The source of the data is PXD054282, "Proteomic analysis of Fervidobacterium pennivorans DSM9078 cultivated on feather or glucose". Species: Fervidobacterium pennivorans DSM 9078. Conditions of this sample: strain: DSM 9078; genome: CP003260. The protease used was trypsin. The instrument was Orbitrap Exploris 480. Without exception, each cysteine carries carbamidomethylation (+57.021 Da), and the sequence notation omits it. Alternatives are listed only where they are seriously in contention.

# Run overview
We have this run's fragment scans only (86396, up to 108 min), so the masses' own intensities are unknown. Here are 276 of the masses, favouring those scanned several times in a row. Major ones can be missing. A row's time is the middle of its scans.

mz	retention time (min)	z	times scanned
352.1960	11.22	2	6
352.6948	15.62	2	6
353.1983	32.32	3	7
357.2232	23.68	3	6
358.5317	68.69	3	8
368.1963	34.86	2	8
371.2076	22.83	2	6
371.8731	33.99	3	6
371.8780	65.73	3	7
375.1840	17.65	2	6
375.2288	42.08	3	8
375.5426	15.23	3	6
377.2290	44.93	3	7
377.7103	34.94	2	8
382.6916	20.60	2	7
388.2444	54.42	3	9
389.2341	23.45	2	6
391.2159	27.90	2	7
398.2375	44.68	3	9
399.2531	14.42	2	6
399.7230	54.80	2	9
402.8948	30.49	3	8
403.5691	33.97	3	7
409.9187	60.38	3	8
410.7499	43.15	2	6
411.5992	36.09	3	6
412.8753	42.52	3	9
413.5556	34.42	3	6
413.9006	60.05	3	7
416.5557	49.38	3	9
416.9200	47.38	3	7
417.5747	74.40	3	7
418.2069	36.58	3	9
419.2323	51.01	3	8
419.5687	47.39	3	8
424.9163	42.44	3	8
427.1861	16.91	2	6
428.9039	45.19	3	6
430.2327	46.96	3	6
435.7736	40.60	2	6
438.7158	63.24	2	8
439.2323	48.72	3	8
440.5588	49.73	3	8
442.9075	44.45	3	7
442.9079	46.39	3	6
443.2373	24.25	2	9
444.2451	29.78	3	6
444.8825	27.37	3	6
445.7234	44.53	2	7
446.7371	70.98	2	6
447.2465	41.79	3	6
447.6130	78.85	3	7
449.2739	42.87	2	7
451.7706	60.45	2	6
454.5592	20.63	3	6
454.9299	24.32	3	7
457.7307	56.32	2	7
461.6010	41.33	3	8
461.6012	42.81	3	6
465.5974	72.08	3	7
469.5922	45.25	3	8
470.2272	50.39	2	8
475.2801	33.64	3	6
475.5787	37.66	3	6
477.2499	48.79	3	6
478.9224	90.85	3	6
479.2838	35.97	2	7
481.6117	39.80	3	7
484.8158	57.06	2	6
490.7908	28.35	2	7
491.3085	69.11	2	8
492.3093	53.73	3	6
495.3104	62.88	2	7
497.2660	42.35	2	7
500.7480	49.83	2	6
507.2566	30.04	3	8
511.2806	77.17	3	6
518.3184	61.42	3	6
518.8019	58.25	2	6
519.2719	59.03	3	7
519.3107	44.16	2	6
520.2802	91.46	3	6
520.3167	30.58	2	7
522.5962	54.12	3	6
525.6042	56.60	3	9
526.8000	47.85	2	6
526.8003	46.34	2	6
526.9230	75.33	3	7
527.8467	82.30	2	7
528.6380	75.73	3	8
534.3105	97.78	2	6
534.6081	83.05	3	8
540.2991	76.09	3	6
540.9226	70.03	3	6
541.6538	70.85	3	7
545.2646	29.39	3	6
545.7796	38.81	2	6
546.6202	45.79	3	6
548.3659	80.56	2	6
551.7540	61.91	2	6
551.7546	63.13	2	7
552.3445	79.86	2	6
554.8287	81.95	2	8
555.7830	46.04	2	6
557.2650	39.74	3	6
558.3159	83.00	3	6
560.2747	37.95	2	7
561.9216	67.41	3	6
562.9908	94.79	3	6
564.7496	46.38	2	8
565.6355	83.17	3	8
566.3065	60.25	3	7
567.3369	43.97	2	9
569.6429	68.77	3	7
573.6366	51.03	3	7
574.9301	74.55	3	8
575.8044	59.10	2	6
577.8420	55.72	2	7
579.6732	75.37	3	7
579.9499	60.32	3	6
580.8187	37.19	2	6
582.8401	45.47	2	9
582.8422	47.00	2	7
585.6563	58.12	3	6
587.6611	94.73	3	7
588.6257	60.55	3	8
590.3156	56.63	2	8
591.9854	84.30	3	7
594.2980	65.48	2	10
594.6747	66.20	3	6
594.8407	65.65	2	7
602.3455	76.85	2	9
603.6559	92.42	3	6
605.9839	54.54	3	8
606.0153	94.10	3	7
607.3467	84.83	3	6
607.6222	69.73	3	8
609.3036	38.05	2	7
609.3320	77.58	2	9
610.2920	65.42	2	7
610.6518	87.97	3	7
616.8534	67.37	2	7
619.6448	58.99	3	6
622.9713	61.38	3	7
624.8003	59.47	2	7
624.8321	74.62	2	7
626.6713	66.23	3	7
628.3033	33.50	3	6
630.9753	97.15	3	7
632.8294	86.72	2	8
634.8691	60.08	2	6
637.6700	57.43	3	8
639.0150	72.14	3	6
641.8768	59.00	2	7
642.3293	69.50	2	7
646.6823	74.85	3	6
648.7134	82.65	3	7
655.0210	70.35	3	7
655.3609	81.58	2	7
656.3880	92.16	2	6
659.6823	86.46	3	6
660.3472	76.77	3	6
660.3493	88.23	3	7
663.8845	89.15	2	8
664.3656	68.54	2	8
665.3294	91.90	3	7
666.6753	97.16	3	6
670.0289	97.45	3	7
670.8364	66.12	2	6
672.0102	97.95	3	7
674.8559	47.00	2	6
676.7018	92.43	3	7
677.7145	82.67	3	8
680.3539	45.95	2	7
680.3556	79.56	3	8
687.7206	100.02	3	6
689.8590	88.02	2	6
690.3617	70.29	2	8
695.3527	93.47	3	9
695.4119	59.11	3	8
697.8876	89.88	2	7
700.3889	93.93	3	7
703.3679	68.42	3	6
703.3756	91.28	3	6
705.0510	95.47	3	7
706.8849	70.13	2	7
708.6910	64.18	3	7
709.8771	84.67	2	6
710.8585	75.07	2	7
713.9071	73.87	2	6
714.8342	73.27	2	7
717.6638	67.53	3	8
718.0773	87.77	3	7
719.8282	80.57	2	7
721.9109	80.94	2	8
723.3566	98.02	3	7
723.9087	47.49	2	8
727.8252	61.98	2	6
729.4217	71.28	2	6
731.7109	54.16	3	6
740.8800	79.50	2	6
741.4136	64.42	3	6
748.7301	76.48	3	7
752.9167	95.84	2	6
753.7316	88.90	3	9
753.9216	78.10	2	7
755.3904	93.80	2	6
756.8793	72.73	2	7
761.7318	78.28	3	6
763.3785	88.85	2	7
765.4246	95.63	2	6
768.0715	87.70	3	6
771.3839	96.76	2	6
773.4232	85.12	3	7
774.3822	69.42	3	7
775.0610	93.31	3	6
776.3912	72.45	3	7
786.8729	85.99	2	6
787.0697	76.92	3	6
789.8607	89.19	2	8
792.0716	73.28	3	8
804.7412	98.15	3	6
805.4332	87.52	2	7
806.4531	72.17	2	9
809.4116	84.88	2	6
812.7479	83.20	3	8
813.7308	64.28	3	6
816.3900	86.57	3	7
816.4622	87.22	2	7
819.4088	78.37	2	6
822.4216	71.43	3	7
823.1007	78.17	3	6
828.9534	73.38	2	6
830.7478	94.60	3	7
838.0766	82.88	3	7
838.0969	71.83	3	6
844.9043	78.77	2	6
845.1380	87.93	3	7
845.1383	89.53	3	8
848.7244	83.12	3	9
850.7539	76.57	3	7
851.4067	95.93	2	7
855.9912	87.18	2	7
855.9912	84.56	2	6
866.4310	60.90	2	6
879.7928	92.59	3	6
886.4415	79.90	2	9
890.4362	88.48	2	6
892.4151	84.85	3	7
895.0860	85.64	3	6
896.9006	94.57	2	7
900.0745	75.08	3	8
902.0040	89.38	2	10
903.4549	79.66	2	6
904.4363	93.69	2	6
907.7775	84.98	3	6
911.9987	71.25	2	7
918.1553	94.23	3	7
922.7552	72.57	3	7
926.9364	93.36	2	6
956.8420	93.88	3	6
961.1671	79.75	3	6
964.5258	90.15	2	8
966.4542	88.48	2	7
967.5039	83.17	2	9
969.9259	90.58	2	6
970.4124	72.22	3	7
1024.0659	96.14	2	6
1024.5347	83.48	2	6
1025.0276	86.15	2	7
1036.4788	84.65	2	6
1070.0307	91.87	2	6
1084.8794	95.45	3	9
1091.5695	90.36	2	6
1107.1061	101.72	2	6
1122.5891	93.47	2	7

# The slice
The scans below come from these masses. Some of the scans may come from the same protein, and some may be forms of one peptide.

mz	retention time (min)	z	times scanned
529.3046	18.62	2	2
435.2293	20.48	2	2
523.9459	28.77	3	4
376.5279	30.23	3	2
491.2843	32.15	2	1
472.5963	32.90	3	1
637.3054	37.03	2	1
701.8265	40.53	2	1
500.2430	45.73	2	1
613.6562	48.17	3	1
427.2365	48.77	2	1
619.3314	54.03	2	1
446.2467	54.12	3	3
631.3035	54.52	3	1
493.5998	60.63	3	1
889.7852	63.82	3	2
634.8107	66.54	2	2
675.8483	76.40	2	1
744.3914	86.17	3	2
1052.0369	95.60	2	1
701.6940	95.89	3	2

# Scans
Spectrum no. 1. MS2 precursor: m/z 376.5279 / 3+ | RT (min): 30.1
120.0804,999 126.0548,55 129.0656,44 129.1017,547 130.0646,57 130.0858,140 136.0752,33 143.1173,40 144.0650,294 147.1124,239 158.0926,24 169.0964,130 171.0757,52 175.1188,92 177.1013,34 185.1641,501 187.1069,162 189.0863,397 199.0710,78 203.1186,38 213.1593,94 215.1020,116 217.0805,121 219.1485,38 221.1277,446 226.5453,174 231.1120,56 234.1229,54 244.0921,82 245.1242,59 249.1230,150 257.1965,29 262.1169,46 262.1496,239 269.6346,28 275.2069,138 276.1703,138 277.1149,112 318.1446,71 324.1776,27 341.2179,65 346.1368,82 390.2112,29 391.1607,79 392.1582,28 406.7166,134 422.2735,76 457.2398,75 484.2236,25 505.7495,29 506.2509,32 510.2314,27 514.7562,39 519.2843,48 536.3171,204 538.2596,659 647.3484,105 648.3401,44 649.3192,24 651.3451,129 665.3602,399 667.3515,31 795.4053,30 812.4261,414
Fragment matches: 120.0804 = imm. F | 129.1017 = y1-H2O | 130.0858 = y1-NH3 | 147.1124 = y1 | 187.1069 = a2 | 215.1020 = b2 | 257.1965 = y2-H2O | 275.2069 = y2 | 324.1776 = y5-H2O++ | 390.2112 = int(NFK) | 391.1607 = int(FEN) | 406.7166 = y6++ | 422.2735 = y3 | 457.2398 = y7++ | 505.7495 = y8-H2O++ | 506.2509 = y8-H2O++ isotope | 514.7562 = y8++ | 536.3171 = y4 | 647.3484 = y5-H2O | 665.3602 = y5 | 795.4053 = y6-NH3 | 812.4261 = y6
Peptide call: VDTFENFKK
Posterior probability: 99%

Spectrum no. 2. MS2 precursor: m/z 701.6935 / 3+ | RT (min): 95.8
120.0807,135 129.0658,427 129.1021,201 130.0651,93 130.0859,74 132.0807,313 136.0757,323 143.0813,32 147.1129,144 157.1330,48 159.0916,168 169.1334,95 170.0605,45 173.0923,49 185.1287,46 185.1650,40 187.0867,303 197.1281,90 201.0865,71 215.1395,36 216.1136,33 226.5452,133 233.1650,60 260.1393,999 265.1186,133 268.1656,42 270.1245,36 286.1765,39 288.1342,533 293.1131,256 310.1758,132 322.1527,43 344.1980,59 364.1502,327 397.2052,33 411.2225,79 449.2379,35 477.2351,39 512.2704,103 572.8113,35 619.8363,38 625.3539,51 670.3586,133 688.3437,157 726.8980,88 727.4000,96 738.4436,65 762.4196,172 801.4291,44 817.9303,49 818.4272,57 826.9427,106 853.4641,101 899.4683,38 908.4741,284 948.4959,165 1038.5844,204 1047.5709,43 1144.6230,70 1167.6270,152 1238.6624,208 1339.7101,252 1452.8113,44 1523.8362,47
Fragment matches: 129.1021 = y1-H2O | 130.0859 = y1-NH3 | 136.0757 = imm. Y | 147.1129 = y1 | 157.1330 = int(AL-CO) | 159.0916 = imm. W | 173.0923 = int(TA) | 185.1287 = int(AL) | 197.1281 = int(LT-H2O) | 201.0865 = int(EA) | 215.1395 = int(LT) | 260.1393 = a2 | 265.1186 = int(TY) | 268.1656 = int(ALT-H2O) | 270.1245 = b2-H2O | 286.1765 = int(ALT) | 288.1342 = b2 | 293.1131 = int(YE) | 310.1758 = y2 | 364.1502 = int(YEA) | 411.2225 = y3 | 477.2351 = int(YEAL) | 512.2704 = y4 | 619.8363 = y11++ | 625.3539 = y5 | 670.3586 = y12++ | 726.8980 = y13++ | 727.4000 = y13++ isotope | 738.4436 = y6 | 762.4196 = y14++ | 817.9303 = y15-H2O++ | 818.4272 = y15-NH3++ | 826.9427 = y15++ | 853.4641 = y7 | 899.4683 = y16-H2O++ | 908.4741 = y16++ | 1038.5844 = y9 | 1167.6270 = y10 | 1238.6624 = y11 | 1339.7101 = y12 | 1452.8113 = y13 | 1523.8362 = y14
Peptide call: TWYEALTAEGKDLLTTYK
Posterior probability: 99%

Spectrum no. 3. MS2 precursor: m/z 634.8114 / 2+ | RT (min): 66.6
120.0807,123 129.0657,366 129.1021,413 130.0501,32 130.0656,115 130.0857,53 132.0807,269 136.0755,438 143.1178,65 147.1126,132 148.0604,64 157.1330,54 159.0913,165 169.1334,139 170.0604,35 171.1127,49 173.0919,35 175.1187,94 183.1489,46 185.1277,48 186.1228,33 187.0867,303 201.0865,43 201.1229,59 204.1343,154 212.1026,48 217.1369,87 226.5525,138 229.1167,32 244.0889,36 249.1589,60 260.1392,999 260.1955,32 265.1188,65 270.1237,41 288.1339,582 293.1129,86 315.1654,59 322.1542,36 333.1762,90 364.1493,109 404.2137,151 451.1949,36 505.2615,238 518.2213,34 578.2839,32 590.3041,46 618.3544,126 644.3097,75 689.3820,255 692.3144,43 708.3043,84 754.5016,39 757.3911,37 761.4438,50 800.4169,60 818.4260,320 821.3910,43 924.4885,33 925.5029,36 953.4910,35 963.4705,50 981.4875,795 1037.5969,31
Relative to scan 2, this peptide measures about 834.45 Da lighter. Recurring here: scan 2's b2 and y1. Moved by the same mass: scan 2's y9 to 204.1343 (y2 here), y10 to 333.1762 (y3 here), y11 to 404.2137 (y4 here), y12 to 505.2615 (y5 here), y14 to 689.3820 (y7 here).
Fragment matches: 129.1021 = y1-H2O | 130.0857 = y1-NH3 | 136.0755 = imm. Y | 147.1126 = y1 | 157.1330 = int(AL-CO) | 159.0913 = imm. W | 173.0919 = int(TA) | 185.1277 = int(AL) | 186.1228 = y2-H2O | 201.0865 = int(EA) | 204.1343 = y2 | 260.1392 = a2 | 265.1188 = int(YE-CO) | 270.1237 = b2-H2O | 288.1339 = b2 | 293.1129 = int(YE) | 315.1654 = y3-H2O | 333.1762 = y3 | 364.1493 = int(YEA) | 404.2137 = y4 | 451.1949 = b3 | 505.2615 = y5 | 689.3820 = y7 | 800.4169 = y8-H2O | 818.4260 = y8 | 963.4705 = y9-H2O | 981.4875 = y9
Peptide call: TWYEALTAEGK
Posterior probability: 99%

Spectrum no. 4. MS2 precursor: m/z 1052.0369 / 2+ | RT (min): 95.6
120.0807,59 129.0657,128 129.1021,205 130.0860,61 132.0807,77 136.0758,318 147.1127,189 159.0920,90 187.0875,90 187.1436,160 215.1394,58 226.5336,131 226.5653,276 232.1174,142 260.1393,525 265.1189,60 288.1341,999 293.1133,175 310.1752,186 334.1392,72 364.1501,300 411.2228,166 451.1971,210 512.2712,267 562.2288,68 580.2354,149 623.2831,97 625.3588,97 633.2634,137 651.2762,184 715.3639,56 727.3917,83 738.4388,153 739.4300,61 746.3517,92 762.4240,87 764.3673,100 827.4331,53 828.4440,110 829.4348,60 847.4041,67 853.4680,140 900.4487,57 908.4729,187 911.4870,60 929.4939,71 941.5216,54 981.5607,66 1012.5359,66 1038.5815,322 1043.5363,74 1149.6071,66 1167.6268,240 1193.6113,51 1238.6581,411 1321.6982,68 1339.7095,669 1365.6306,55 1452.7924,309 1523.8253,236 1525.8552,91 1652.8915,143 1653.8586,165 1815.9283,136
The same neutral mass as scan 2, at another charge and at about the same time. Recurring here: that scan's y9, y10, y11, y12, y13, y14, y14++ and y16++.
Fragment matches: 129.1021 = y1-H2O | 130.0860 = y1-NH3 | 136.0758 = imm. Y | 147.1127 = y1 | 159.0920 = imm. W | 187.1436 = int(LT-CO) | 215.1394 = int(LT) | 260.1393 = a2 | 265.1189 = int(TY) | 288.1341 = b2 | 293.1133 = int(YE) | 310.1752 = y2 | 364.1501 = int(YEA) | 411.2228 = y3 | 451.1971 = b3 | 512.2712 = y4 | 562.2288 = b4-H2O | 580.2354 = b4 | 623.2831 = a5 | 625.3588 = y5 | 633.2634 = b5-H2O | 651.2762 = b5 | 738.4388 = y6 | 746.3517 = b6-H2O | 762.4240 = y14++ | 764.3673 = b6 | 847.4041 = b7-H2O | 853.4680 = y7 | 908.4729 = y16++ | 981.5607 = y8 | 1038.5815 = y9 | 1149.6071 = y10-H2O | 1167.6268 = y10 | 1238.6581 = y11 | 1321.6982 = y12-H2O | 1339.7095 = y12 | 1365.6306 = b12 | 1452.7924 = y13 | 1523.8253 = y14 | 1815.9283 = y16
Peptide call: TWYEALTAEGKDLLTTYK
Posterior probability: 99%

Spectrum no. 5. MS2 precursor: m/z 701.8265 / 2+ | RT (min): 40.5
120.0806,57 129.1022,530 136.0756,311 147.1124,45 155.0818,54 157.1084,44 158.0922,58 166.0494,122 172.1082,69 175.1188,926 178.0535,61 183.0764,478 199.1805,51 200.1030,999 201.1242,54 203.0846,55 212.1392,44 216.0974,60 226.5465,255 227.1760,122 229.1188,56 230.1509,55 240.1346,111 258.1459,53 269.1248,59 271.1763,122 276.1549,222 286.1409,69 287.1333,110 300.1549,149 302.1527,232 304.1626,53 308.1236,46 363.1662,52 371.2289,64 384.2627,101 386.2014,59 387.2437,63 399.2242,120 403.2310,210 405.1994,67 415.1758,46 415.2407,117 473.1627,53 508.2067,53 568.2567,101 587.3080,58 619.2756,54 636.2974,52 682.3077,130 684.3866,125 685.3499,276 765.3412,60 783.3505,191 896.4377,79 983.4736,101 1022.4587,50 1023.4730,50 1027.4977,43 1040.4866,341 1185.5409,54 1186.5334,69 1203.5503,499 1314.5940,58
Fragment matches: 136.0756 = imm. Y | 172.1082 = a2 | 183.0764 = b2-NH3 | 200.1030 = b2 | 201.1242 = int(SL) | 216.0974 = int(TN) | 258.1459 = y2-H2O | 276.1549 = y2 | 308.1236 = int(YGS) | 363.1662 = b3 | 405.1994 = y3 | 508.2067 = int(TNYE) | 568.2567 = y4 | 682.3077 = y5 | 765.3412 = y6-H2O | 783.3505 = y6 | 896.4377 = y7 | 983.4736 = y8 | 1023.4730 = y9-NH3 | 1040.4866 = y9 | 1185.5409 = y10-H2O | 1186.5334 = y10-NH3 | 1203.5503 = y10 | 1314.5940 = y11-NH3
Peptide call: AQYGSLTNYEKE
Posterior probability: 99%

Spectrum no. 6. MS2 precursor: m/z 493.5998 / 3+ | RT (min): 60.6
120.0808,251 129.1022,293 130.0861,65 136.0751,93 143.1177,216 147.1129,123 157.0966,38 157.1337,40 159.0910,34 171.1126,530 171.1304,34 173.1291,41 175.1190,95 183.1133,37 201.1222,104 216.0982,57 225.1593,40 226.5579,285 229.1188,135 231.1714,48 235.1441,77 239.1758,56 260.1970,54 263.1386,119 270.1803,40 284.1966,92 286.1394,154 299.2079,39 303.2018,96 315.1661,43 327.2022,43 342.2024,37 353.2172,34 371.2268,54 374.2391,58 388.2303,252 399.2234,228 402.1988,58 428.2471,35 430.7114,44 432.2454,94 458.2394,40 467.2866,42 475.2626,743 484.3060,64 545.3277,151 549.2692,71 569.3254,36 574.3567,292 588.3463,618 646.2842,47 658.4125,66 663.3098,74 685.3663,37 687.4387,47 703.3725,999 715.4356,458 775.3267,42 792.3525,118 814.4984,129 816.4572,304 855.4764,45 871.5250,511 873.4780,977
Fragment matches: 120.0808 = imm. F | 129.1022 = y1-H2O | 130.0861 = y1-NH3 | 147.1129 = y1 | 260.1970 = y2 | 374.2391 = y3 | 402.1988 = b4 | 549.2692 = b5 | 574.3567 = y5 | 646.2842 = b6-NH3 | 663.3098 = b6 | 687.4387 = y6 | 775.3267 = b7-NH3 | 792.3525 = b7
Peptide call: KSDAFNEIVTNLK
Posterior probability: 90%
Further peaks fit a co-eluting peptide: IGVGIIEGVK (2+), giving 171.1126 = b2 | 270.1803 = b3 | 303.2018 = y3 | 327.2022 = b4 | 432.2454 = y4 | 545.3277 = y5 | 658.4125 = y6 | 715.4356 = y7 | 814.4984 = y8 | 871.5250 = y9

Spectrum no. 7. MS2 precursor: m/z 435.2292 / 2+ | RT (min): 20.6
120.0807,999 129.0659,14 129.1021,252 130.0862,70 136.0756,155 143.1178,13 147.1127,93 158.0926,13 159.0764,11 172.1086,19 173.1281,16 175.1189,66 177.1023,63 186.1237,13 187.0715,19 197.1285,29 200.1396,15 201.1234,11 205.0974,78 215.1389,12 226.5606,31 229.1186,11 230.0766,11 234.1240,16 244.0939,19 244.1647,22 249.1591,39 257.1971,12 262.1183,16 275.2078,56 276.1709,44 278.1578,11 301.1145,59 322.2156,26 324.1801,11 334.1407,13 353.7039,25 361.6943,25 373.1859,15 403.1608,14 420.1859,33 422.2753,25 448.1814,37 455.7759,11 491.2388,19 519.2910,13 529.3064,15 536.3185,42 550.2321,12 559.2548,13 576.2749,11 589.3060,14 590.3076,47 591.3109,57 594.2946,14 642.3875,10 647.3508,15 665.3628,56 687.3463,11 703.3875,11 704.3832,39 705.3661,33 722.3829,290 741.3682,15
Fragment matches: 120.0807 = imm. F | 129.1021 = y1-H2O | 130.0862 = y1-NH3 | 147.1127 = y1 | 159.0764 = int(GE-CO) | 177.1023 = a2 | 187.0715 = int(GE) | 205.0974 = b2 | 234.1240 = int(NF-CO) | 244.0939 = int(EN) | 257.1971 = y2-H2O | 262.1183 = int(NF) | 275.2078 = y2 | 276.1709 = int(FK) | 301.1145 = int(GEN) | 324.1801 = y5-H2O++ | 334.1407 = b3 | 361.6943 = y6++ | 420.1859 = a4 | 422.2753 = y3 | 448.1814 = b4 | 519.2910 = y4-NH3 | 536.3185 = y4 | 647.3508 = y5-H2O | 665.3628 = y5 | 722.3829 = y6
Peptide call: FGENFKK
Posterior probability: 99%

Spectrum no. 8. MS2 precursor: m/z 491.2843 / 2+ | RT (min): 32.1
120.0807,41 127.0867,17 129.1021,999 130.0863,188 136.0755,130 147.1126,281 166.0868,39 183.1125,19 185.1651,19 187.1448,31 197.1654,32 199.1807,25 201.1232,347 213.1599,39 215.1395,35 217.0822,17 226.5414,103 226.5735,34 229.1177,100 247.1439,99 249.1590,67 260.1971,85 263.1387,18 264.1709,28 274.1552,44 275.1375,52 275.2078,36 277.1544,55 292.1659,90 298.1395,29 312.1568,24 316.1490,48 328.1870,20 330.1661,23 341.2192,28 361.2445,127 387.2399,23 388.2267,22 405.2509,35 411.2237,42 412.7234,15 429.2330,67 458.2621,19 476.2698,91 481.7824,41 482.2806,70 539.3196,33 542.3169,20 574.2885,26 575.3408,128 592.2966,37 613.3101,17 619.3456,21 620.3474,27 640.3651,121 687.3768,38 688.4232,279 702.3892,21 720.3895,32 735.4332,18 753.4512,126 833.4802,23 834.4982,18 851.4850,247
Fragment matches: 129.1021 = y1-H2O | 130.0863 = y1-NH3 | 136.0755 = imm. Y | 147.1126 = y1 | 201.1232 = a2 | 229.1177 = b2 | 275.2078 = y2 | 482.2806 = precursor-H2O++ | 539.3196 = y4 | 640.3651 = y5 | 735.4332 = y6-H2O | 753.4512 = y6
Peptide call: DLLTTYKK
Posterior probability: 98%
Further peaks fit a co-eluting peptide: KYIVDTLK (2+), giving 260.1971 = y2 | 292.1659 = b2 | 361.2445 = y3 | 405.2509 = b3 | 476.2698 = y4 | 575.3408 = y5 | 619.3456 = b5 | 688.4232 = y6 | 720.3895 = b6 | 833.4802 = b7 | 851.4850 = y7

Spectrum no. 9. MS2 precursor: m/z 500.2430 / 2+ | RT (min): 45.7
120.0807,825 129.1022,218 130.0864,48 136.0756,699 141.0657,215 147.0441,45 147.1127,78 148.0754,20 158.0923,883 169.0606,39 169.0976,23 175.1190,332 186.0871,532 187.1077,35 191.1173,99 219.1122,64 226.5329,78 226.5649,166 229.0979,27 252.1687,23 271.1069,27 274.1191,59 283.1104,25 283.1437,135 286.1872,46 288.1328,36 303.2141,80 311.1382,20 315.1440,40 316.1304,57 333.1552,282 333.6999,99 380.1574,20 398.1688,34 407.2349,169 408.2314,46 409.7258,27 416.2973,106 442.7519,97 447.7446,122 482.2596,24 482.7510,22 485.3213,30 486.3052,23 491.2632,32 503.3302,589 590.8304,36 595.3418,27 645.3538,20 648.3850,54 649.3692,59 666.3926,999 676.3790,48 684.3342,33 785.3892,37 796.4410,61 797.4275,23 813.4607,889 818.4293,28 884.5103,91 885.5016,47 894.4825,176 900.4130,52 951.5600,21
Against scan 1, this peptide measures about 128.09 Da lighter. Shared peaks include that scan's y1. Moved by the same mass: that scan's y4 to 408.2314 (y3 here), y6 to 684.3342 (y5 here).
Fragment matches: 120.0807 = imm. F | 129.1022 = y1-H2O | 130.0864 = y1-NH3 | 147.1127 = y1 | 187.1077 = a2 | 408.2314 = y3 | 684.3342 = y5 | 785.3892 = y6 | 900.4130 = y7
Peptide call: VDTFENFK
Posterior probability: 90%

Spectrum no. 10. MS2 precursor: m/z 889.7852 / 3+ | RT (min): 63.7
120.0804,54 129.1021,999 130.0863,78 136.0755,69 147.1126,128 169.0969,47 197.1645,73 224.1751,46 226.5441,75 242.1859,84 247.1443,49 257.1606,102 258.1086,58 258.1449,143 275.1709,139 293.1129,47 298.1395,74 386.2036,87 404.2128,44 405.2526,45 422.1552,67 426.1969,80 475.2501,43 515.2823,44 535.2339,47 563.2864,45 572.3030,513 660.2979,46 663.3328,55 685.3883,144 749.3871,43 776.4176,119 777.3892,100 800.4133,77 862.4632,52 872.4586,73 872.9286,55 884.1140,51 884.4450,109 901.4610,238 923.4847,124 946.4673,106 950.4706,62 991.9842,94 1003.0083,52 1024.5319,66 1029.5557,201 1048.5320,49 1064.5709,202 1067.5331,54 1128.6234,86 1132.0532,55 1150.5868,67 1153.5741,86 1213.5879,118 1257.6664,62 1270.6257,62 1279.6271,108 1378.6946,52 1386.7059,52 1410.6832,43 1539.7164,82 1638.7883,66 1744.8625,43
Fragment matches: 120.0804 = imm. F | 129.1021 = y1-H2O | 130.0863 = y1-NH3 | 136.0755 = imm. Y | 147.1126 = y1 | 169.0969 = int(PA) | 224.1751 = b2-H2O | 242.1859 = b2 | 257.1606 = y2-H2O | 258.1086 = int(EQ) | 258.1449 = y2-NH3 | 275.1709 = y2 | 293.1129 = int(YE) | 298.1395 = int(PAE) | 386.2036 = y3-H2O | 404.2128 = y3 | 405.2526 = b3 | 422.1552 = int(YEE) | 426.1969 = int(PAEQ) | 475.2501 = y4 | 515.2823 = y9++ | 572.3030 = y5 | 663.3328 = b5 | 685.3883 = y6 | 776.4176 = b6 | 800.4133 = y7 | 872.9286 = y15++ | 884.1140 = precursor-NH3+++ | 884.4450 = precursor-NH3+++ isotope | 901.4610 = y8 | 923.4847 = b7 | 946.4673 = y16++ | 991.9842 = b16++ | 1003.0083 = y17++ | 1024.5319 = b8 | 1029.5557 = y9 | 1048.5320 = b17++ | 1067.5331 = y18++ | 1128.6234 = y10 | 1132.0532 = y19++ | 1153.5741 = b9 | 1213.5879 = y20++ | 1257.6664 = y11 | 1386.7059 = y12 | 1410.6832 = b11 | 1539.7164 = b12 | 1638.7883 = b13 | 1744.8625 = y15
Peptide call: KLYEELFTEQEEVKTDIPAEQK
Posterior probability: 99%
Further peaks fit a co-eluting peptide: LSAQVESLNSQLMTTR (2+), giving 950.4706 = y8 | 1150.5868 = y10 | 1279.6271 = y11 | 1378.6946 = y12

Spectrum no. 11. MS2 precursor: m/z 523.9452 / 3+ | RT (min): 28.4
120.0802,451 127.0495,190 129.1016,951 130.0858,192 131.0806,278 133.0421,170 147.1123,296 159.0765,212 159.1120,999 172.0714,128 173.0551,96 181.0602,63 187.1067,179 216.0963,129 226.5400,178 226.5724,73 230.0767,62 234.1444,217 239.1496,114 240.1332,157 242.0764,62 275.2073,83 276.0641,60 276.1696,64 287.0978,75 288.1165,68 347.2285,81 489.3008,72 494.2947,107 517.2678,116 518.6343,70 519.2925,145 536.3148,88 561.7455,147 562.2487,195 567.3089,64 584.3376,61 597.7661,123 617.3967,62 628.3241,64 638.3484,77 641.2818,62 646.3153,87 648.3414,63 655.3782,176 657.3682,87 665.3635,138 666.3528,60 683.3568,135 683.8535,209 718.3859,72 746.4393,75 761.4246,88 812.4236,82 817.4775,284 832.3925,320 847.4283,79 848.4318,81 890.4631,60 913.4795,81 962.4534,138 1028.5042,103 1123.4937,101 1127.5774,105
Relative to scan 1, this peptide measures about 442.25 Da heavier. Recurring here: scan 1's y1, y2, y4, y5 and y6. Moved by the same mass: scan 1's b2 to 657.3682 (b6 here).
Fragment matches: 120.0802 = imm. F | 129.1016 = y1-H2O | 130.0858 = y1-NH3 | 147.1123 = y1 | 159.1120 = a2 | 187.1067 = b2 | 275.2073 = y2 | 519.2925 = y4-NH3 | 536.3148 = y4 | 648.3414 = y5-NH3 | 657.3682 = b6 | 665.3635 = y5 | 683.3568 = y11-H2O++ | 683.8535 = y11-NH3++ | 812.4236 = y6 | 913.4795 = y7 | 1028.5042 = y8 | 1127.5774 = y9
Peptide call: SVQKVDTFENFKK
Posterior probability: 99%
Further peaks fit a co-eluting peptide: KELVNAVAEKTQLK (3+), giving 489.3008 = y4 | 584.3376 = b5 | 617.3967 = y5 | 655.3782 = b6 | 746.4393 = y6 | 817.4775 = y7

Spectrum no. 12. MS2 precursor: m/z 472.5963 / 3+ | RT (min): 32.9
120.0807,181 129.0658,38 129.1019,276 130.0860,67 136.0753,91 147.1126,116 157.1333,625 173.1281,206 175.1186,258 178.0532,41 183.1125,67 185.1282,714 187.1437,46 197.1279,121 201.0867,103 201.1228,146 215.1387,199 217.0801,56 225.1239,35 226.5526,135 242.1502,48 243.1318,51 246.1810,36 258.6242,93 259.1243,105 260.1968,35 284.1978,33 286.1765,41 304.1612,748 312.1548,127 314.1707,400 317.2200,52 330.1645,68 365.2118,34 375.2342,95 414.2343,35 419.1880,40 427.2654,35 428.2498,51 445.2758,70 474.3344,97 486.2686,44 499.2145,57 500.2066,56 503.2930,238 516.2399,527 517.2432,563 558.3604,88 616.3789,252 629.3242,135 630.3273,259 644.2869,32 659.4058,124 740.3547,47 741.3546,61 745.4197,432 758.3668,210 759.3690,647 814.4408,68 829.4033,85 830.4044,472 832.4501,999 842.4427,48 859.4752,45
Fragment matches: 120.0807 = b2-H2O++ | 129.1019 = y1-H2O | 130.0860 = y1-NH3 | 147.1126 = y1 | 246.1810 = y2 | 317.2200 = y3 | 427.2654 = y4-H2O | 428.2498 = y4-NH3 | 445.2758 = y4 | 558.3604 = y5 | 644.2869 = b5 | 659.4058 = y6
Peptide call: QKEEELTIQAVK
Posterior probability: 90%
Further peaks fit a co-eluting peptide: LAEIPDER (2+), giving 175.1186 = y1 | 185.1282 = b2 | 304.1612 = y2 | 314.1707 = b3 | 419.1880 = y3 | 516.2399 = y4 | 629.3242 = y5 | 758.3668 = y6 | 829.4033 = y7

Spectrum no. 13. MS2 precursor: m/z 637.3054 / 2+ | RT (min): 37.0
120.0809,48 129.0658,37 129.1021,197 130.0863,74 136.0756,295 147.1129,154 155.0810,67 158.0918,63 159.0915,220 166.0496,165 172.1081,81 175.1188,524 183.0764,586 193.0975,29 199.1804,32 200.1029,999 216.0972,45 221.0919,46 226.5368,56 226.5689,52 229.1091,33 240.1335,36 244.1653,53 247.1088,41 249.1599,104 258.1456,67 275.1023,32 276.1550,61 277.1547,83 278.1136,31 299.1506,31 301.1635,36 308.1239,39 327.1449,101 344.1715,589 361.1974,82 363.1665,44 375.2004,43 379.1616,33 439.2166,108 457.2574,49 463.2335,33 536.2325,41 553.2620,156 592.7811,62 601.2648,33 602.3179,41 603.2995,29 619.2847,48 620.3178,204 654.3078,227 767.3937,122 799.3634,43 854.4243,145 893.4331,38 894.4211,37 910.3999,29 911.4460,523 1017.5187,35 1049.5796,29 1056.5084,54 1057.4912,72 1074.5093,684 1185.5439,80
Against scan 5, the neutral mass is about 129.04 Da lighter. Recurring here: that scan's b2 and b3. Shifted by that mass: scan 5's y2 to 147.1129 (y1 here), y3 to 276.1550 (y2 here), y4 to 439.2166 (y3 here), y5 to 553.2620 (y4 here), y6 to 654.3078 (y5 here).
Fragment matches: 129.1021 = y1-H2O | 130.0863 = y1-NH3 | 136.0756 = imm. Y | 147.1129 = y1 | 172.1081 = a2 | 183.0764 = b2-NH3 | 193.0975 = int(YG-CO) | 200.1029 = b2 | 216.0972 = int(TN) | 221.0919 = int(YG) | 258.1456 = y2-H2O | 276.1550 = y2 | 278.1136 = int(NY) | 308.1239 = int(YGS) | 363.1665 = b3 | 379.1616 = int(TNY) | 439.2166 = y3 | 536.2325 = y4-NH3 | 553.2620 = y4 | 592.7811 = y10-H2O++ | 654.3078 = y5 | 767.3937 = y6 | 854.4243 = y7 | 893.4331 = y8-H2O | 894.4211 = y8-NH3 | 911.4460 = y8 | 1056.5084 = y9-H2O | 1057.4912 = y9-NH3 | 1074.5093 = y9 | 1185.5439 = y10-NH3
Peptide call: AQYGSLTNYEK
Posterior probability: 99%

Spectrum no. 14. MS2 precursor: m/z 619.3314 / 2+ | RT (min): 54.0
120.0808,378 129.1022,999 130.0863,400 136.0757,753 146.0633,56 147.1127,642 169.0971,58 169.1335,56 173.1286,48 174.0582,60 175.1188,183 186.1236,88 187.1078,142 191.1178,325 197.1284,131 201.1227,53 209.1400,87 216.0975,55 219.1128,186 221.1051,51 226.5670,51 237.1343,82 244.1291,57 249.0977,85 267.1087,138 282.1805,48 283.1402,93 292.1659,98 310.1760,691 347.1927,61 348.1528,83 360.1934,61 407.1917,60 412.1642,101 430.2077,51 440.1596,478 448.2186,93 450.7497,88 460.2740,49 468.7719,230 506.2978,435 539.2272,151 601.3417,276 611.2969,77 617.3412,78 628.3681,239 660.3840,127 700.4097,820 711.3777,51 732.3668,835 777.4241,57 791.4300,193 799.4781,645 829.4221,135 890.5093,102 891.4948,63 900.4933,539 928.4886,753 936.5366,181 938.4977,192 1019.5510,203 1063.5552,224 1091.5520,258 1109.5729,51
Fragment matches: 120.0808 = imm. F | 129.1022 = y1-H2O | 130.0863 = y1-NH3 | 136.0757 = imm. Y | 147.1127 = y1 | 169.1335 = int(PV-CO) | 191.1178 = a2 | 197.1284 = int(PV) | 219.1128 = b2 | 292.1659 = y2-H2O | 310.1760 = y2 | 348.1528 = b3 | 360.1934 = int(PVY) | 506.2978 = y4 | 617.3412 = b5 | 732.3668 = b6 | 777.4241 = y6 | 829.4221 = b7 | 890.5093 = y7 | 900.4933 = a8 | 928.4886 = b8 | 1019.5510 = y8 | 1063.5552 = a9 | 1091.5520 = b9
Peptide call: AFEIRDPVYK
Posterior probability: 99%

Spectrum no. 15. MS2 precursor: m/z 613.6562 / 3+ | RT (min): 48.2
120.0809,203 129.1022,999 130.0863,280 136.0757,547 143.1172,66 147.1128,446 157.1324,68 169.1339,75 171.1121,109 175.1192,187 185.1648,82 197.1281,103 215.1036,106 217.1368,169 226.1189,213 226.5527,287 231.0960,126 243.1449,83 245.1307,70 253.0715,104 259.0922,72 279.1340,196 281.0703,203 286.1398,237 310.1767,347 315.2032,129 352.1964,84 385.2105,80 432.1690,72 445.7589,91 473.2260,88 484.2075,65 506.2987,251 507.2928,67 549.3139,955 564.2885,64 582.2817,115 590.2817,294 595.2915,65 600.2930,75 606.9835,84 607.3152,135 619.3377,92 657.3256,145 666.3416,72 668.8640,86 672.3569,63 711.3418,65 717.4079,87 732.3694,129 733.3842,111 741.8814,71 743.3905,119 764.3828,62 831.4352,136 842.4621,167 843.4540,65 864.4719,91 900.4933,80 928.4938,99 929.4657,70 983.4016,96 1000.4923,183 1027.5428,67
Fragment matches: 120.0809 = imm. F | 129.1022 = y1-H2O | 130.0863 = y1-NH3 | 136.0757 = imm. Y | 147.1128 = y1 | 231.0960 = a2 | 259.0922 = b2 | 310.1767 = y2 | 445.7589 = y7++ | 484.2075 = b4-NH3 | 506.2987 = y4 | 582.2817 = b5-H2O | 600.2930 = b5 | 606.9835 = precursor-H2O+++ | 607.3152 = precursor-NH3+++ | 619.3377 = y10++ | 657.3256 = b11-H2O++ | 666.3416 = b11++ | 668.8640 = y11++ | 764.3828 = b13++
Peptide call: EENKVAFEIRDPVYK at M+2
Posterior probability: 99%

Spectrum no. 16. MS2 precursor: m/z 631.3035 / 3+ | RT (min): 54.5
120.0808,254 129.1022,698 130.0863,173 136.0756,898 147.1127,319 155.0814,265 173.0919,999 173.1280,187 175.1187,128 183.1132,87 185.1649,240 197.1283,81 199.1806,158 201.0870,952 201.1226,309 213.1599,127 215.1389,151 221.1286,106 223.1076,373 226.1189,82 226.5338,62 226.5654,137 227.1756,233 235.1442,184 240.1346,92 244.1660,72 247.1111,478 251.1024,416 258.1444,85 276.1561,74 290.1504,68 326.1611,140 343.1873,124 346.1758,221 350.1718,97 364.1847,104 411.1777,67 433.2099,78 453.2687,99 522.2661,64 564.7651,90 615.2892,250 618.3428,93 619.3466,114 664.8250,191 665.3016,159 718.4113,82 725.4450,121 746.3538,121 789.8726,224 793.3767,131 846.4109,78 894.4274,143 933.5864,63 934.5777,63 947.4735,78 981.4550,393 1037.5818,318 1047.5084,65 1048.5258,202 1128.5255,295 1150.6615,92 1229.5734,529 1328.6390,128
Fragment matches: 120.0808 = imm. F | 129.1022 = y1-H2O | 130.0863 = y1-NH3 | 136.0756 = imm. Y | 147.1127 = y1 | 173.0919 = a2 | 173.1280 = int(IS-CO) | 183.1132 = int(IS-H2O) | 201.0870 = b2 | 201.1226 = int(IS) | 223.1076 = int(SY-CO) | 251.1024 = int(SY) | 258.1444 = y2-H2O | 276.1561 = y2 | 346.1758 = int(ISY-H2O) | 350.1718 = int(SYV) | 364.1847 = int(ISY) | 564.7651 = y9++ | 615.2892 = y10++ | 664.8250 = y11++ | 746.3538 = y12++ | 789.8726 = y13++ | 793.3767 = y6 | 846.4109 = y14++ | 894.4274 = y7 | 981.4550 = y8 | 1128.5255 = y9 | 1229.5734 = y10 | 1328.6390 = y11
Peptide call: AEISYVTFSTKEEMEK
Posterior probability: 99%

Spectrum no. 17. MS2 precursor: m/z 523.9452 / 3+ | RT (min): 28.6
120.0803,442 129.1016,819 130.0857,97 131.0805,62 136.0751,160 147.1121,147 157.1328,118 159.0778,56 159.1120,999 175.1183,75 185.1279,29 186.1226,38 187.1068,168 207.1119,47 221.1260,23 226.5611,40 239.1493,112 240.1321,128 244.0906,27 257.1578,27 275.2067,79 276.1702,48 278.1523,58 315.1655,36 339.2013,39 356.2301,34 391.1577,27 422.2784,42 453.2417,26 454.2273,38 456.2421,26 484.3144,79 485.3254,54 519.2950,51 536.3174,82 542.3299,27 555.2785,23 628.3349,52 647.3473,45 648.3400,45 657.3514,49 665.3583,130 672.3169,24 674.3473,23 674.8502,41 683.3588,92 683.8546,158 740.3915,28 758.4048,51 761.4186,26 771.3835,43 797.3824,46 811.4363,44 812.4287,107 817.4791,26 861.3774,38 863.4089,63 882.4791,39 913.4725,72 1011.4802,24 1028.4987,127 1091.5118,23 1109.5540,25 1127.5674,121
Same precursor as scan 11 and at about the same time. Recurring here: scan 11's y1, y2, y4, y5, y6, y7, y8 and y9.
Fragment matches: 120.0803 = imm. F | 129.1016 = y1-H2O | 130.0857 = y1-NH3 | 147.1121 = y1 | 159.1120 = a2 | 187.1068 = b2 | 244.0906 = int(EN) | 257.1578 = int(QK) | 275.2067 = y2 | 276.1702 = int(FK) | 315.1655 = b3 | 356.2301 = int(VQK) | 391.1577 = int(FEN) | 422.2784 = y3 | 453.2417 = b8++ | 519.2950 = y4-NH3 | 536.3174 = y4 | 542.3299 = b5 | 555.2785 = y9-H2O++ | 628.3349 = y10++ | 647.3473 = y5-H2O | 648.3400 = y5-NH3 | 657.3514 = b6 | 665.3583 = y5 | 683.3588 = y11-H2O++ | 683.8546 = y11-NH3++ | 740.3915 = b7-H2O | 758.4048 = b7 | 812.4287 = y6 | 913.4725 = y7 | 1011.4802 = y8-NH3 | 1028.4987 = y8 | 1109.5540 = y9-H2O | 1127.5674 = y9
Peptide call: SVQKVDTFENFKK
Posterior probability: 99%

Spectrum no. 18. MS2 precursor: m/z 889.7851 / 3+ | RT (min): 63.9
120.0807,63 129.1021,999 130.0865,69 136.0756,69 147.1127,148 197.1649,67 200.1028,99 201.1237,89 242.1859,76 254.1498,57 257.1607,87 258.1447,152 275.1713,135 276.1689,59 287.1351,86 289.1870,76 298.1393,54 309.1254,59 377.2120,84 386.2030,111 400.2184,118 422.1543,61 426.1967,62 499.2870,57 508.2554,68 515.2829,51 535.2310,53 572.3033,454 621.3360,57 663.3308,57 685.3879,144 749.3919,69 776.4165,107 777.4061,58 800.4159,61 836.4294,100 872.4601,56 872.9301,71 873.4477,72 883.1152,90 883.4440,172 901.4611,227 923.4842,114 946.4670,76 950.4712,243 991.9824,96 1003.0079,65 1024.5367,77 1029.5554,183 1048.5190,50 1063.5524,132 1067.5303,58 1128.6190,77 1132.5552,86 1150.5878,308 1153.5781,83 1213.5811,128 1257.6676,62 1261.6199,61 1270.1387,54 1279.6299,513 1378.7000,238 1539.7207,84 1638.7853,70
The same precursor as scan 10 and at about the same time. Shared peaks include that scan's y9++, y10, y11, y15++, y16++, y17++, y18++ and y20++.
Fragment matches: 120.0807 = imm. F | 129.1021 = y1-H2O | 130.0865 = y1-NH3 | 136.0756 = imm. Y | 147.1127 = y1 | 242.1859 = b2 | 257.1607 = y2-H2O | 258.1447 = y2-NH3 | 275.1713 = y2 | 298.1393 = int(PAE) | 386.2030 = y3-H2O | 422.1543 = int(YEE) | 426.1967 = int(PAEQ) | 515.2829 = y9++ | 572.3033 = y5 | 663.3308 = b5 | 685.3879 = y6 | 776.4165 = b6 | 800.4159 = y7 | 872.9301 = y15++ | 883.4440 = y8-H2O | 901.4611 = y8 | 923.4842 = b7 | 946.4670 = y16++ | 991.9824 = b16++ | 1003.0079 = y17++ | 1024.5367 = b8 | 1029.5554 = y9 | 1048.5190 = b17++ | 1067.5303 = y18++ | 1128.6190 = y10 | 1153.5781 = b9 | 1213.5811 = y20++ | 1257.6676 = y11 | 1261.6199 = y21-NH3++ | 1539.7207 = b12 | 1638.7853 = b13
Peptide call: KLYEELFTEQEEVKTDIPAEQK
Posterior probability: 99%
Further peaks fit a co-eluting peptide: LSAQVESLNSQLMTTR (2+), giving 201.1237 = b2 | 276.1689 = y2 | 377.2120 = y3 | 400.2184 = b4 | 499.2870 = b5 | 508.2554 = y4 | 621.3360 = y5 | 749.3919 = y6 | 836.4294 = y7 | 950.4712 = y8 | 1063.5524 = y9 | 1150.5878 = y10 | 1279.6299 = y11 | 1378.7000 = y12

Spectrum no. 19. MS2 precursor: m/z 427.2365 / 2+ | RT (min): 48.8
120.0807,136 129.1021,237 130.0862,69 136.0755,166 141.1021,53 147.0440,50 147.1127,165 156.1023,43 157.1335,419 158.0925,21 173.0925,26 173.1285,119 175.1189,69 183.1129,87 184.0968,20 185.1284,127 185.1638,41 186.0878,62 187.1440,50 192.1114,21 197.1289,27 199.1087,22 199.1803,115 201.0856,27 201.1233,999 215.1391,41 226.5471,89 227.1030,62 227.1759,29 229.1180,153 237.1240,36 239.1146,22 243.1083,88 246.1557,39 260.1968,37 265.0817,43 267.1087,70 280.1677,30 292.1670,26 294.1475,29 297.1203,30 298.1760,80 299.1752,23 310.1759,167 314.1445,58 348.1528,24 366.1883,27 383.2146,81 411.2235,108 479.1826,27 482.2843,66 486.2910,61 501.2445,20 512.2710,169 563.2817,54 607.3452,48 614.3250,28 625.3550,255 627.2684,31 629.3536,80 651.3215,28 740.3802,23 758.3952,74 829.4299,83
Against scan 8, the neutral mass is about 128.10 Da lighter. Shared peaks include that scan's b2 and y1. Shifted by that mass: that scan's y4 to 411.2235 (y3 here), y5 to 512.2710 (y4 here), y6 to 625.3550 (y5 here).
Fragment matches: 129.1021 = y1-H2O | 130.0862 = y1-NH3 | 136.0755 = imm. Y | 147.1127 = y1 | 187.1440 = int(LT-CO) | 197.1289 = int(LT-H2O) | 199.1803 = int(LL-CO) | 201.1233 = a2 | 215.1391 = int(LT) | 227.1759 = int(LL) | 229.1180 = b2 | 292.1670 = y2-H2O | 310.1759 = y2 | 411.2235 = y3 | 512.2710 = y4 | 607.3452 = y5-H2O | 625.3550 = y5
Peptide call: DLLTTYK
Posterior probability: 90%

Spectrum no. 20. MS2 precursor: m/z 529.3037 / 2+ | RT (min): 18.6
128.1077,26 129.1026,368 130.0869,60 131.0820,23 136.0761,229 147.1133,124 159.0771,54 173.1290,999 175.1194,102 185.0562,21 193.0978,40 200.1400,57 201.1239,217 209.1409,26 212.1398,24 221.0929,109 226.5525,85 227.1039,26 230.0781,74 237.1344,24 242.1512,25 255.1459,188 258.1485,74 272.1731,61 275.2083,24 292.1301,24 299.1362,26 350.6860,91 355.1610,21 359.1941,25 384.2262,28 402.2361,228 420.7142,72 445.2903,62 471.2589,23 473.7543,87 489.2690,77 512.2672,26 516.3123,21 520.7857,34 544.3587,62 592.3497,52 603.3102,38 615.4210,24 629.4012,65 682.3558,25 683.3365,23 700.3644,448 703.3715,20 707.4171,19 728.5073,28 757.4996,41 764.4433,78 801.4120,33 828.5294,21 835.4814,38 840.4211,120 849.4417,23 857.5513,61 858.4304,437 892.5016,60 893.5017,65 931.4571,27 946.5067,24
Fragment matches: 129.1026 = y1-H2O | 130.0869 = y1-NH3 | 147.1133 = y1 | 230.0781 = b2 | 516.3123 = y4 | 520.7857 = precursor-NH3++ | 629.4012 = y5 | 757.4996 = y6 | 828.5294 = y7 | 893.5017 = b8-H2O
Peptide call: DNAKLQQIK
Posterior probability: 90%
Further peaks fit a co-eluting peptide: YGAGYVAAKR (2+), giving 175.1194 = y1 | 221.0929 = b2 | 292.1301 = b3 | 445.2903 = y4 | 544.3587 = y5 | 764.4433 = y7 | 835.4814 = y8 | 892.5016 = y9

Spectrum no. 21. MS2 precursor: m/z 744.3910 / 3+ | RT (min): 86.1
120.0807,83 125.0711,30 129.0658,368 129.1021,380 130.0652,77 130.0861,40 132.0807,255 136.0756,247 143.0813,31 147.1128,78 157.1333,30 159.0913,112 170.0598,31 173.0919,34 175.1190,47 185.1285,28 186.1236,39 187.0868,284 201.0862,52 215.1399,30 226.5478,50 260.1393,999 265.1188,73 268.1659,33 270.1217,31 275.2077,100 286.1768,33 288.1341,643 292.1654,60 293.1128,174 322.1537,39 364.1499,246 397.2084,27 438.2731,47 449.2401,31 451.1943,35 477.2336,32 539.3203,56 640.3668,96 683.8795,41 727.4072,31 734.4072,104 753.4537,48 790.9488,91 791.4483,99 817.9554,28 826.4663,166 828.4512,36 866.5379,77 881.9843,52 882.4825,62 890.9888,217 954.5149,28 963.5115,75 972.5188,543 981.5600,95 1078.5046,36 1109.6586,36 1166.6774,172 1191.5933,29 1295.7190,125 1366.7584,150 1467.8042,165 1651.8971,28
Relative to scan 4, the neutral mass is about 128.09 Da heavier. Recurring here: scan 4's b2, b3 and y1. Moved by the same mass: scan 4's y2 to 438.2731 (y3 here), y3 to 539.3203 (y4 here), y4 to 640.3668 (y5 here), y5 to 753.4537 (y6 here), y6 to 866.5379 (y7 here).
Fragment matches: 129.1021 = y1-H2O | 130.0861 = y1-NH3 | 136.0756 = imm. Y | 147.1128 = y1 | 157.1333 = int(AL-CO) | 159.0913 = imm. W | 173.0919 = int(TA) | 185.1285 = int(AL) | 186.1236 = int(GK) | 201.0862 = int(EA) | 215.1399 = int(LT) | 260.1393 = a2 | 265.1188 = int(TY) | 268.1659 = int(ALT-H2O) | 270.1217 = b2-H2O | 275.2077 = y2 | 286.1768 = int(ALT) | 288.1341 = b2 | 292.1654 = int(YK) | 293.1128 = int(YE) | 364.1499 = int(YEA) | 438.2731 = y3 | 451.1943 = b3 | 477.2336 = int(YEAL) | 539.3203 = y4 | 640.3668 = y5 | 683.8795 = y12++ | 734.4072 = y13++ | 753.4537 = y6 | 790.9488 = y14++ | 791.4483 = y14++ isotope | 817.9554 = y15-NH3++ | 826.4663 = y15++ | 866.5379 = y7 | 881.9843 = y16-H2O++ | 882.4825 = y16-NH3++ | 890.9888 = y16++ | 963.5115 = y17-H2O++ | 972.5188 = y17++ | 981.5600 = y8 | 1109.6586 = y9 | 1166.6774 = y10 | 1295.7190 = y11 | 1366.7584 = y12 | 1467.8042 = y13
Peptide call: TWYEALTAEGKDLLTTYKK
Posterior probability: 99%

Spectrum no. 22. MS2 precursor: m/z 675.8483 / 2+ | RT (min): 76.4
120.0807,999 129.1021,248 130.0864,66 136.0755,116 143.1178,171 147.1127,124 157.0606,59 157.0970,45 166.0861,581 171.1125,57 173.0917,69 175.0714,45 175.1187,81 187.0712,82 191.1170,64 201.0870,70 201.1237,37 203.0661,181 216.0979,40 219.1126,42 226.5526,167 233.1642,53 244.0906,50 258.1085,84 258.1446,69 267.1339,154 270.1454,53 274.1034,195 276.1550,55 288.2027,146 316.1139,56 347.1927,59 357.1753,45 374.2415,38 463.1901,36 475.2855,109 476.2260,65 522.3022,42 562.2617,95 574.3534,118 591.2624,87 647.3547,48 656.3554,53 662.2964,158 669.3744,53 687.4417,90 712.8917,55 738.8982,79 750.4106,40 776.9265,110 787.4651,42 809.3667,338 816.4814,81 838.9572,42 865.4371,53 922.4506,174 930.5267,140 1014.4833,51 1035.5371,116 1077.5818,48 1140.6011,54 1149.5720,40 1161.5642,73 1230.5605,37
Against scan 6, this peptide measures about 128.10 Da lighter. Shared peaks include that scan's y1, y3, y5 and y6. Moved by the same mass: scan 6's b4 to 274.1034 (b3 here).
Fragment matches: 120.0807 = imm. F | 129.1021 = y1-H2O | 130.0864 = y1-NH3 | 147.1127 = y1 | 175.0714 = a2 | 203.0661 = b2 | 274.1034 = b3 | 374.2415 = y3 | 475.2855 = y4 | 574.3534 = y5 | 687.4417 = y6 | 816.4814 = y7 | 930.5267 = y8 | 1077.5818 = y9
Peptide call: SDAFNEIVTNLK
Posterior probability: 99%
Further peaks fit a co-eluting peptide: VGEALGEVKFKDFSIDLR (3+), giving 157.0970 = b2 | 175.1187 = y1 | 288.2027 = y2 | 357.1753 = b4 | 750.4106 = y6 | 865.4371 = y7 | 1140.6011 = y9

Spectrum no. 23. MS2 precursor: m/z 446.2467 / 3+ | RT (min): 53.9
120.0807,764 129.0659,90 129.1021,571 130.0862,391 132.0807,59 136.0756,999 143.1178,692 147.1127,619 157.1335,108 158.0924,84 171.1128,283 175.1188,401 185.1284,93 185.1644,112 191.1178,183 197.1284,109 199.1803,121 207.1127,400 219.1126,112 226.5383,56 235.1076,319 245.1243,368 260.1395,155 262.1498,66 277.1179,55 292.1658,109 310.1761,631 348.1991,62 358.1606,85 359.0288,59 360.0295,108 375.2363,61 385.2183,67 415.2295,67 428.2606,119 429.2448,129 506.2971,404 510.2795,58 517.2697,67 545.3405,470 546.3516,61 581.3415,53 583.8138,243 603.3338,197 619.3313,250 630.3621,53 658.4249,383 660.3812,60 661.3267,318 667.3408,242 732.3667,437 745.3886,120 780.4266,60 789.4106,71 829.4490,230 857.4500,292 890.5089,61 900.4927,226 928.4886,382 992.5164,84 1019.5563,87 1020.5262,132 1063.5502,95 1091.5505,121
Against scan 14, this peptide measures about 99.07 Da heavier. The peaks in common include that scan's y1, y2, y4, y7 and y8. Moved by the same mass: that scan's b7 to 928.4886 (b8 here).
Fragment matches: 120.0807 = imm. F | 129.1021 = y1-H2O | 130.0862 = y1-NH3 | 136.0756 = imm. Y | 143.1178 = a2 | 147.1127 = y1 | 171.1128 = b2 | 191.1178 = int(AF-CO) | 197.1284 = int(PV) | 219.1126 = int(AF) | 277.1179 = int(FE) | 292.1658 = y2-H2O | 310.1761 = y2 | 385.2183 = int(IRD) | 506.2971 = y4 | 510.2795 = y8++ | 583.8138 = y9++ | 619.3313 = y10++ | 890.5089 = y7 | 900.4927 = a8 | 928.4886 = b8 | 1019.5563 = y8
Peptide call: VAFEIRDPVYK
Posterior probability: 99%

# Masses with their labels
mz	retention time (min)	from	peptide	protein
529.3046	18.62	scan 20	DNAKLQQIK	PpiC domain-containing protein (H9UDF2)
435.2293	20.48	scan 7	FGENFKK	PpiC domain-containing protein (H9UDF2)
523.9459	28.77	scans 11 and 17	SVQKVDTFENFKK	PpiC domain-containing protein (H9UDF2)
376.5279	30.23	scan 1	VDTFENFKK	PpiC domain-containing protein (H9UDF2)
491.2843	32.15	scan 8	DLLTTYKK	PpiC domain-containing protein (H9UDF2)
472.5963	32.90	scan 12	QKEEELTIQAVK	PpiC domain-containing protein (H9UDF2)
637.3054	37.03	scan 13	AQYGSLTNYEK	PpiC domain-containing protein (H9UDF2)
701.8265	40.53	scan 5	AQYGSLTNYEKE	PpiC domain-containing protein (H9UDF2)
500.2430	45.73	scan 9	VDTFENFK	PpiC domain-containing protein (H9UDF2)
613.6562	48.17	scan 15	EENKVAFEIRDPVYK at M+2	PpiC domain-containing protein (H9UDF2)
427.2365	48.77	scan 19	DLLTTYK	PpiC domain-containing protein (H9UDF2)
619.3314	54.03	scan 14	AFEIRDPVYK	PpiC domain-containing protein (H9UDF2)
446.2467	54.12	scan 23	VAFEIRDPVYK	PpiC domain-containing protein (H9UDF2)
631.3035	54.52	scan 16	AEISYVTFSTKEEMEK	PpiC domain-containing protein (H9UDF2)
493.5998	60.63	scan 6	KSDAFNEIVTNLK	PpiC domain-containing protein (H9UDF2)
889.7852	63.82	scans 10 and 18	KLYEELFTEQEEVKTDIPAEQK	PpiC domain-containing protein (H9UDF2)
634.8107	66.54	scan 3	TWYEALTAEGK	PpiC domain-containing protein (H9UDF2)
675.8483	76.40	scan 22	SDAFNEIVTNLK	PpiC domain-containing protein (H9UDF2)
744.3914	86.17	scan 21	TWYEALTAEGKDLLTTYKK	PpiC domain-containing protein (H9UDF2)
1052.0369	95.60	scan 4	TWYEALTAEGKDLLTTYK	PpiC domain-containing protein (H9UDF2)
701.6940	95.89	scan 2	TWYEALTAEGKDLLTTYK	PpiC domain-containing protein (H9UDF2)

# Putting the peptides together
- Scans 1, 2, 3, 4, 5, 6, 7, 8, 9, 10, 11, 12, 13, 14, 15, 16, 17, 18, 19, 20, 21, 22 and 23: 20 peptides of PpiC domain-containing protein (Ferpe_1476, H9UDF2). These scans cover residues 148-168, 172-183, 212-227, 289-313, 317-323 and 326-380 of its 571 residues.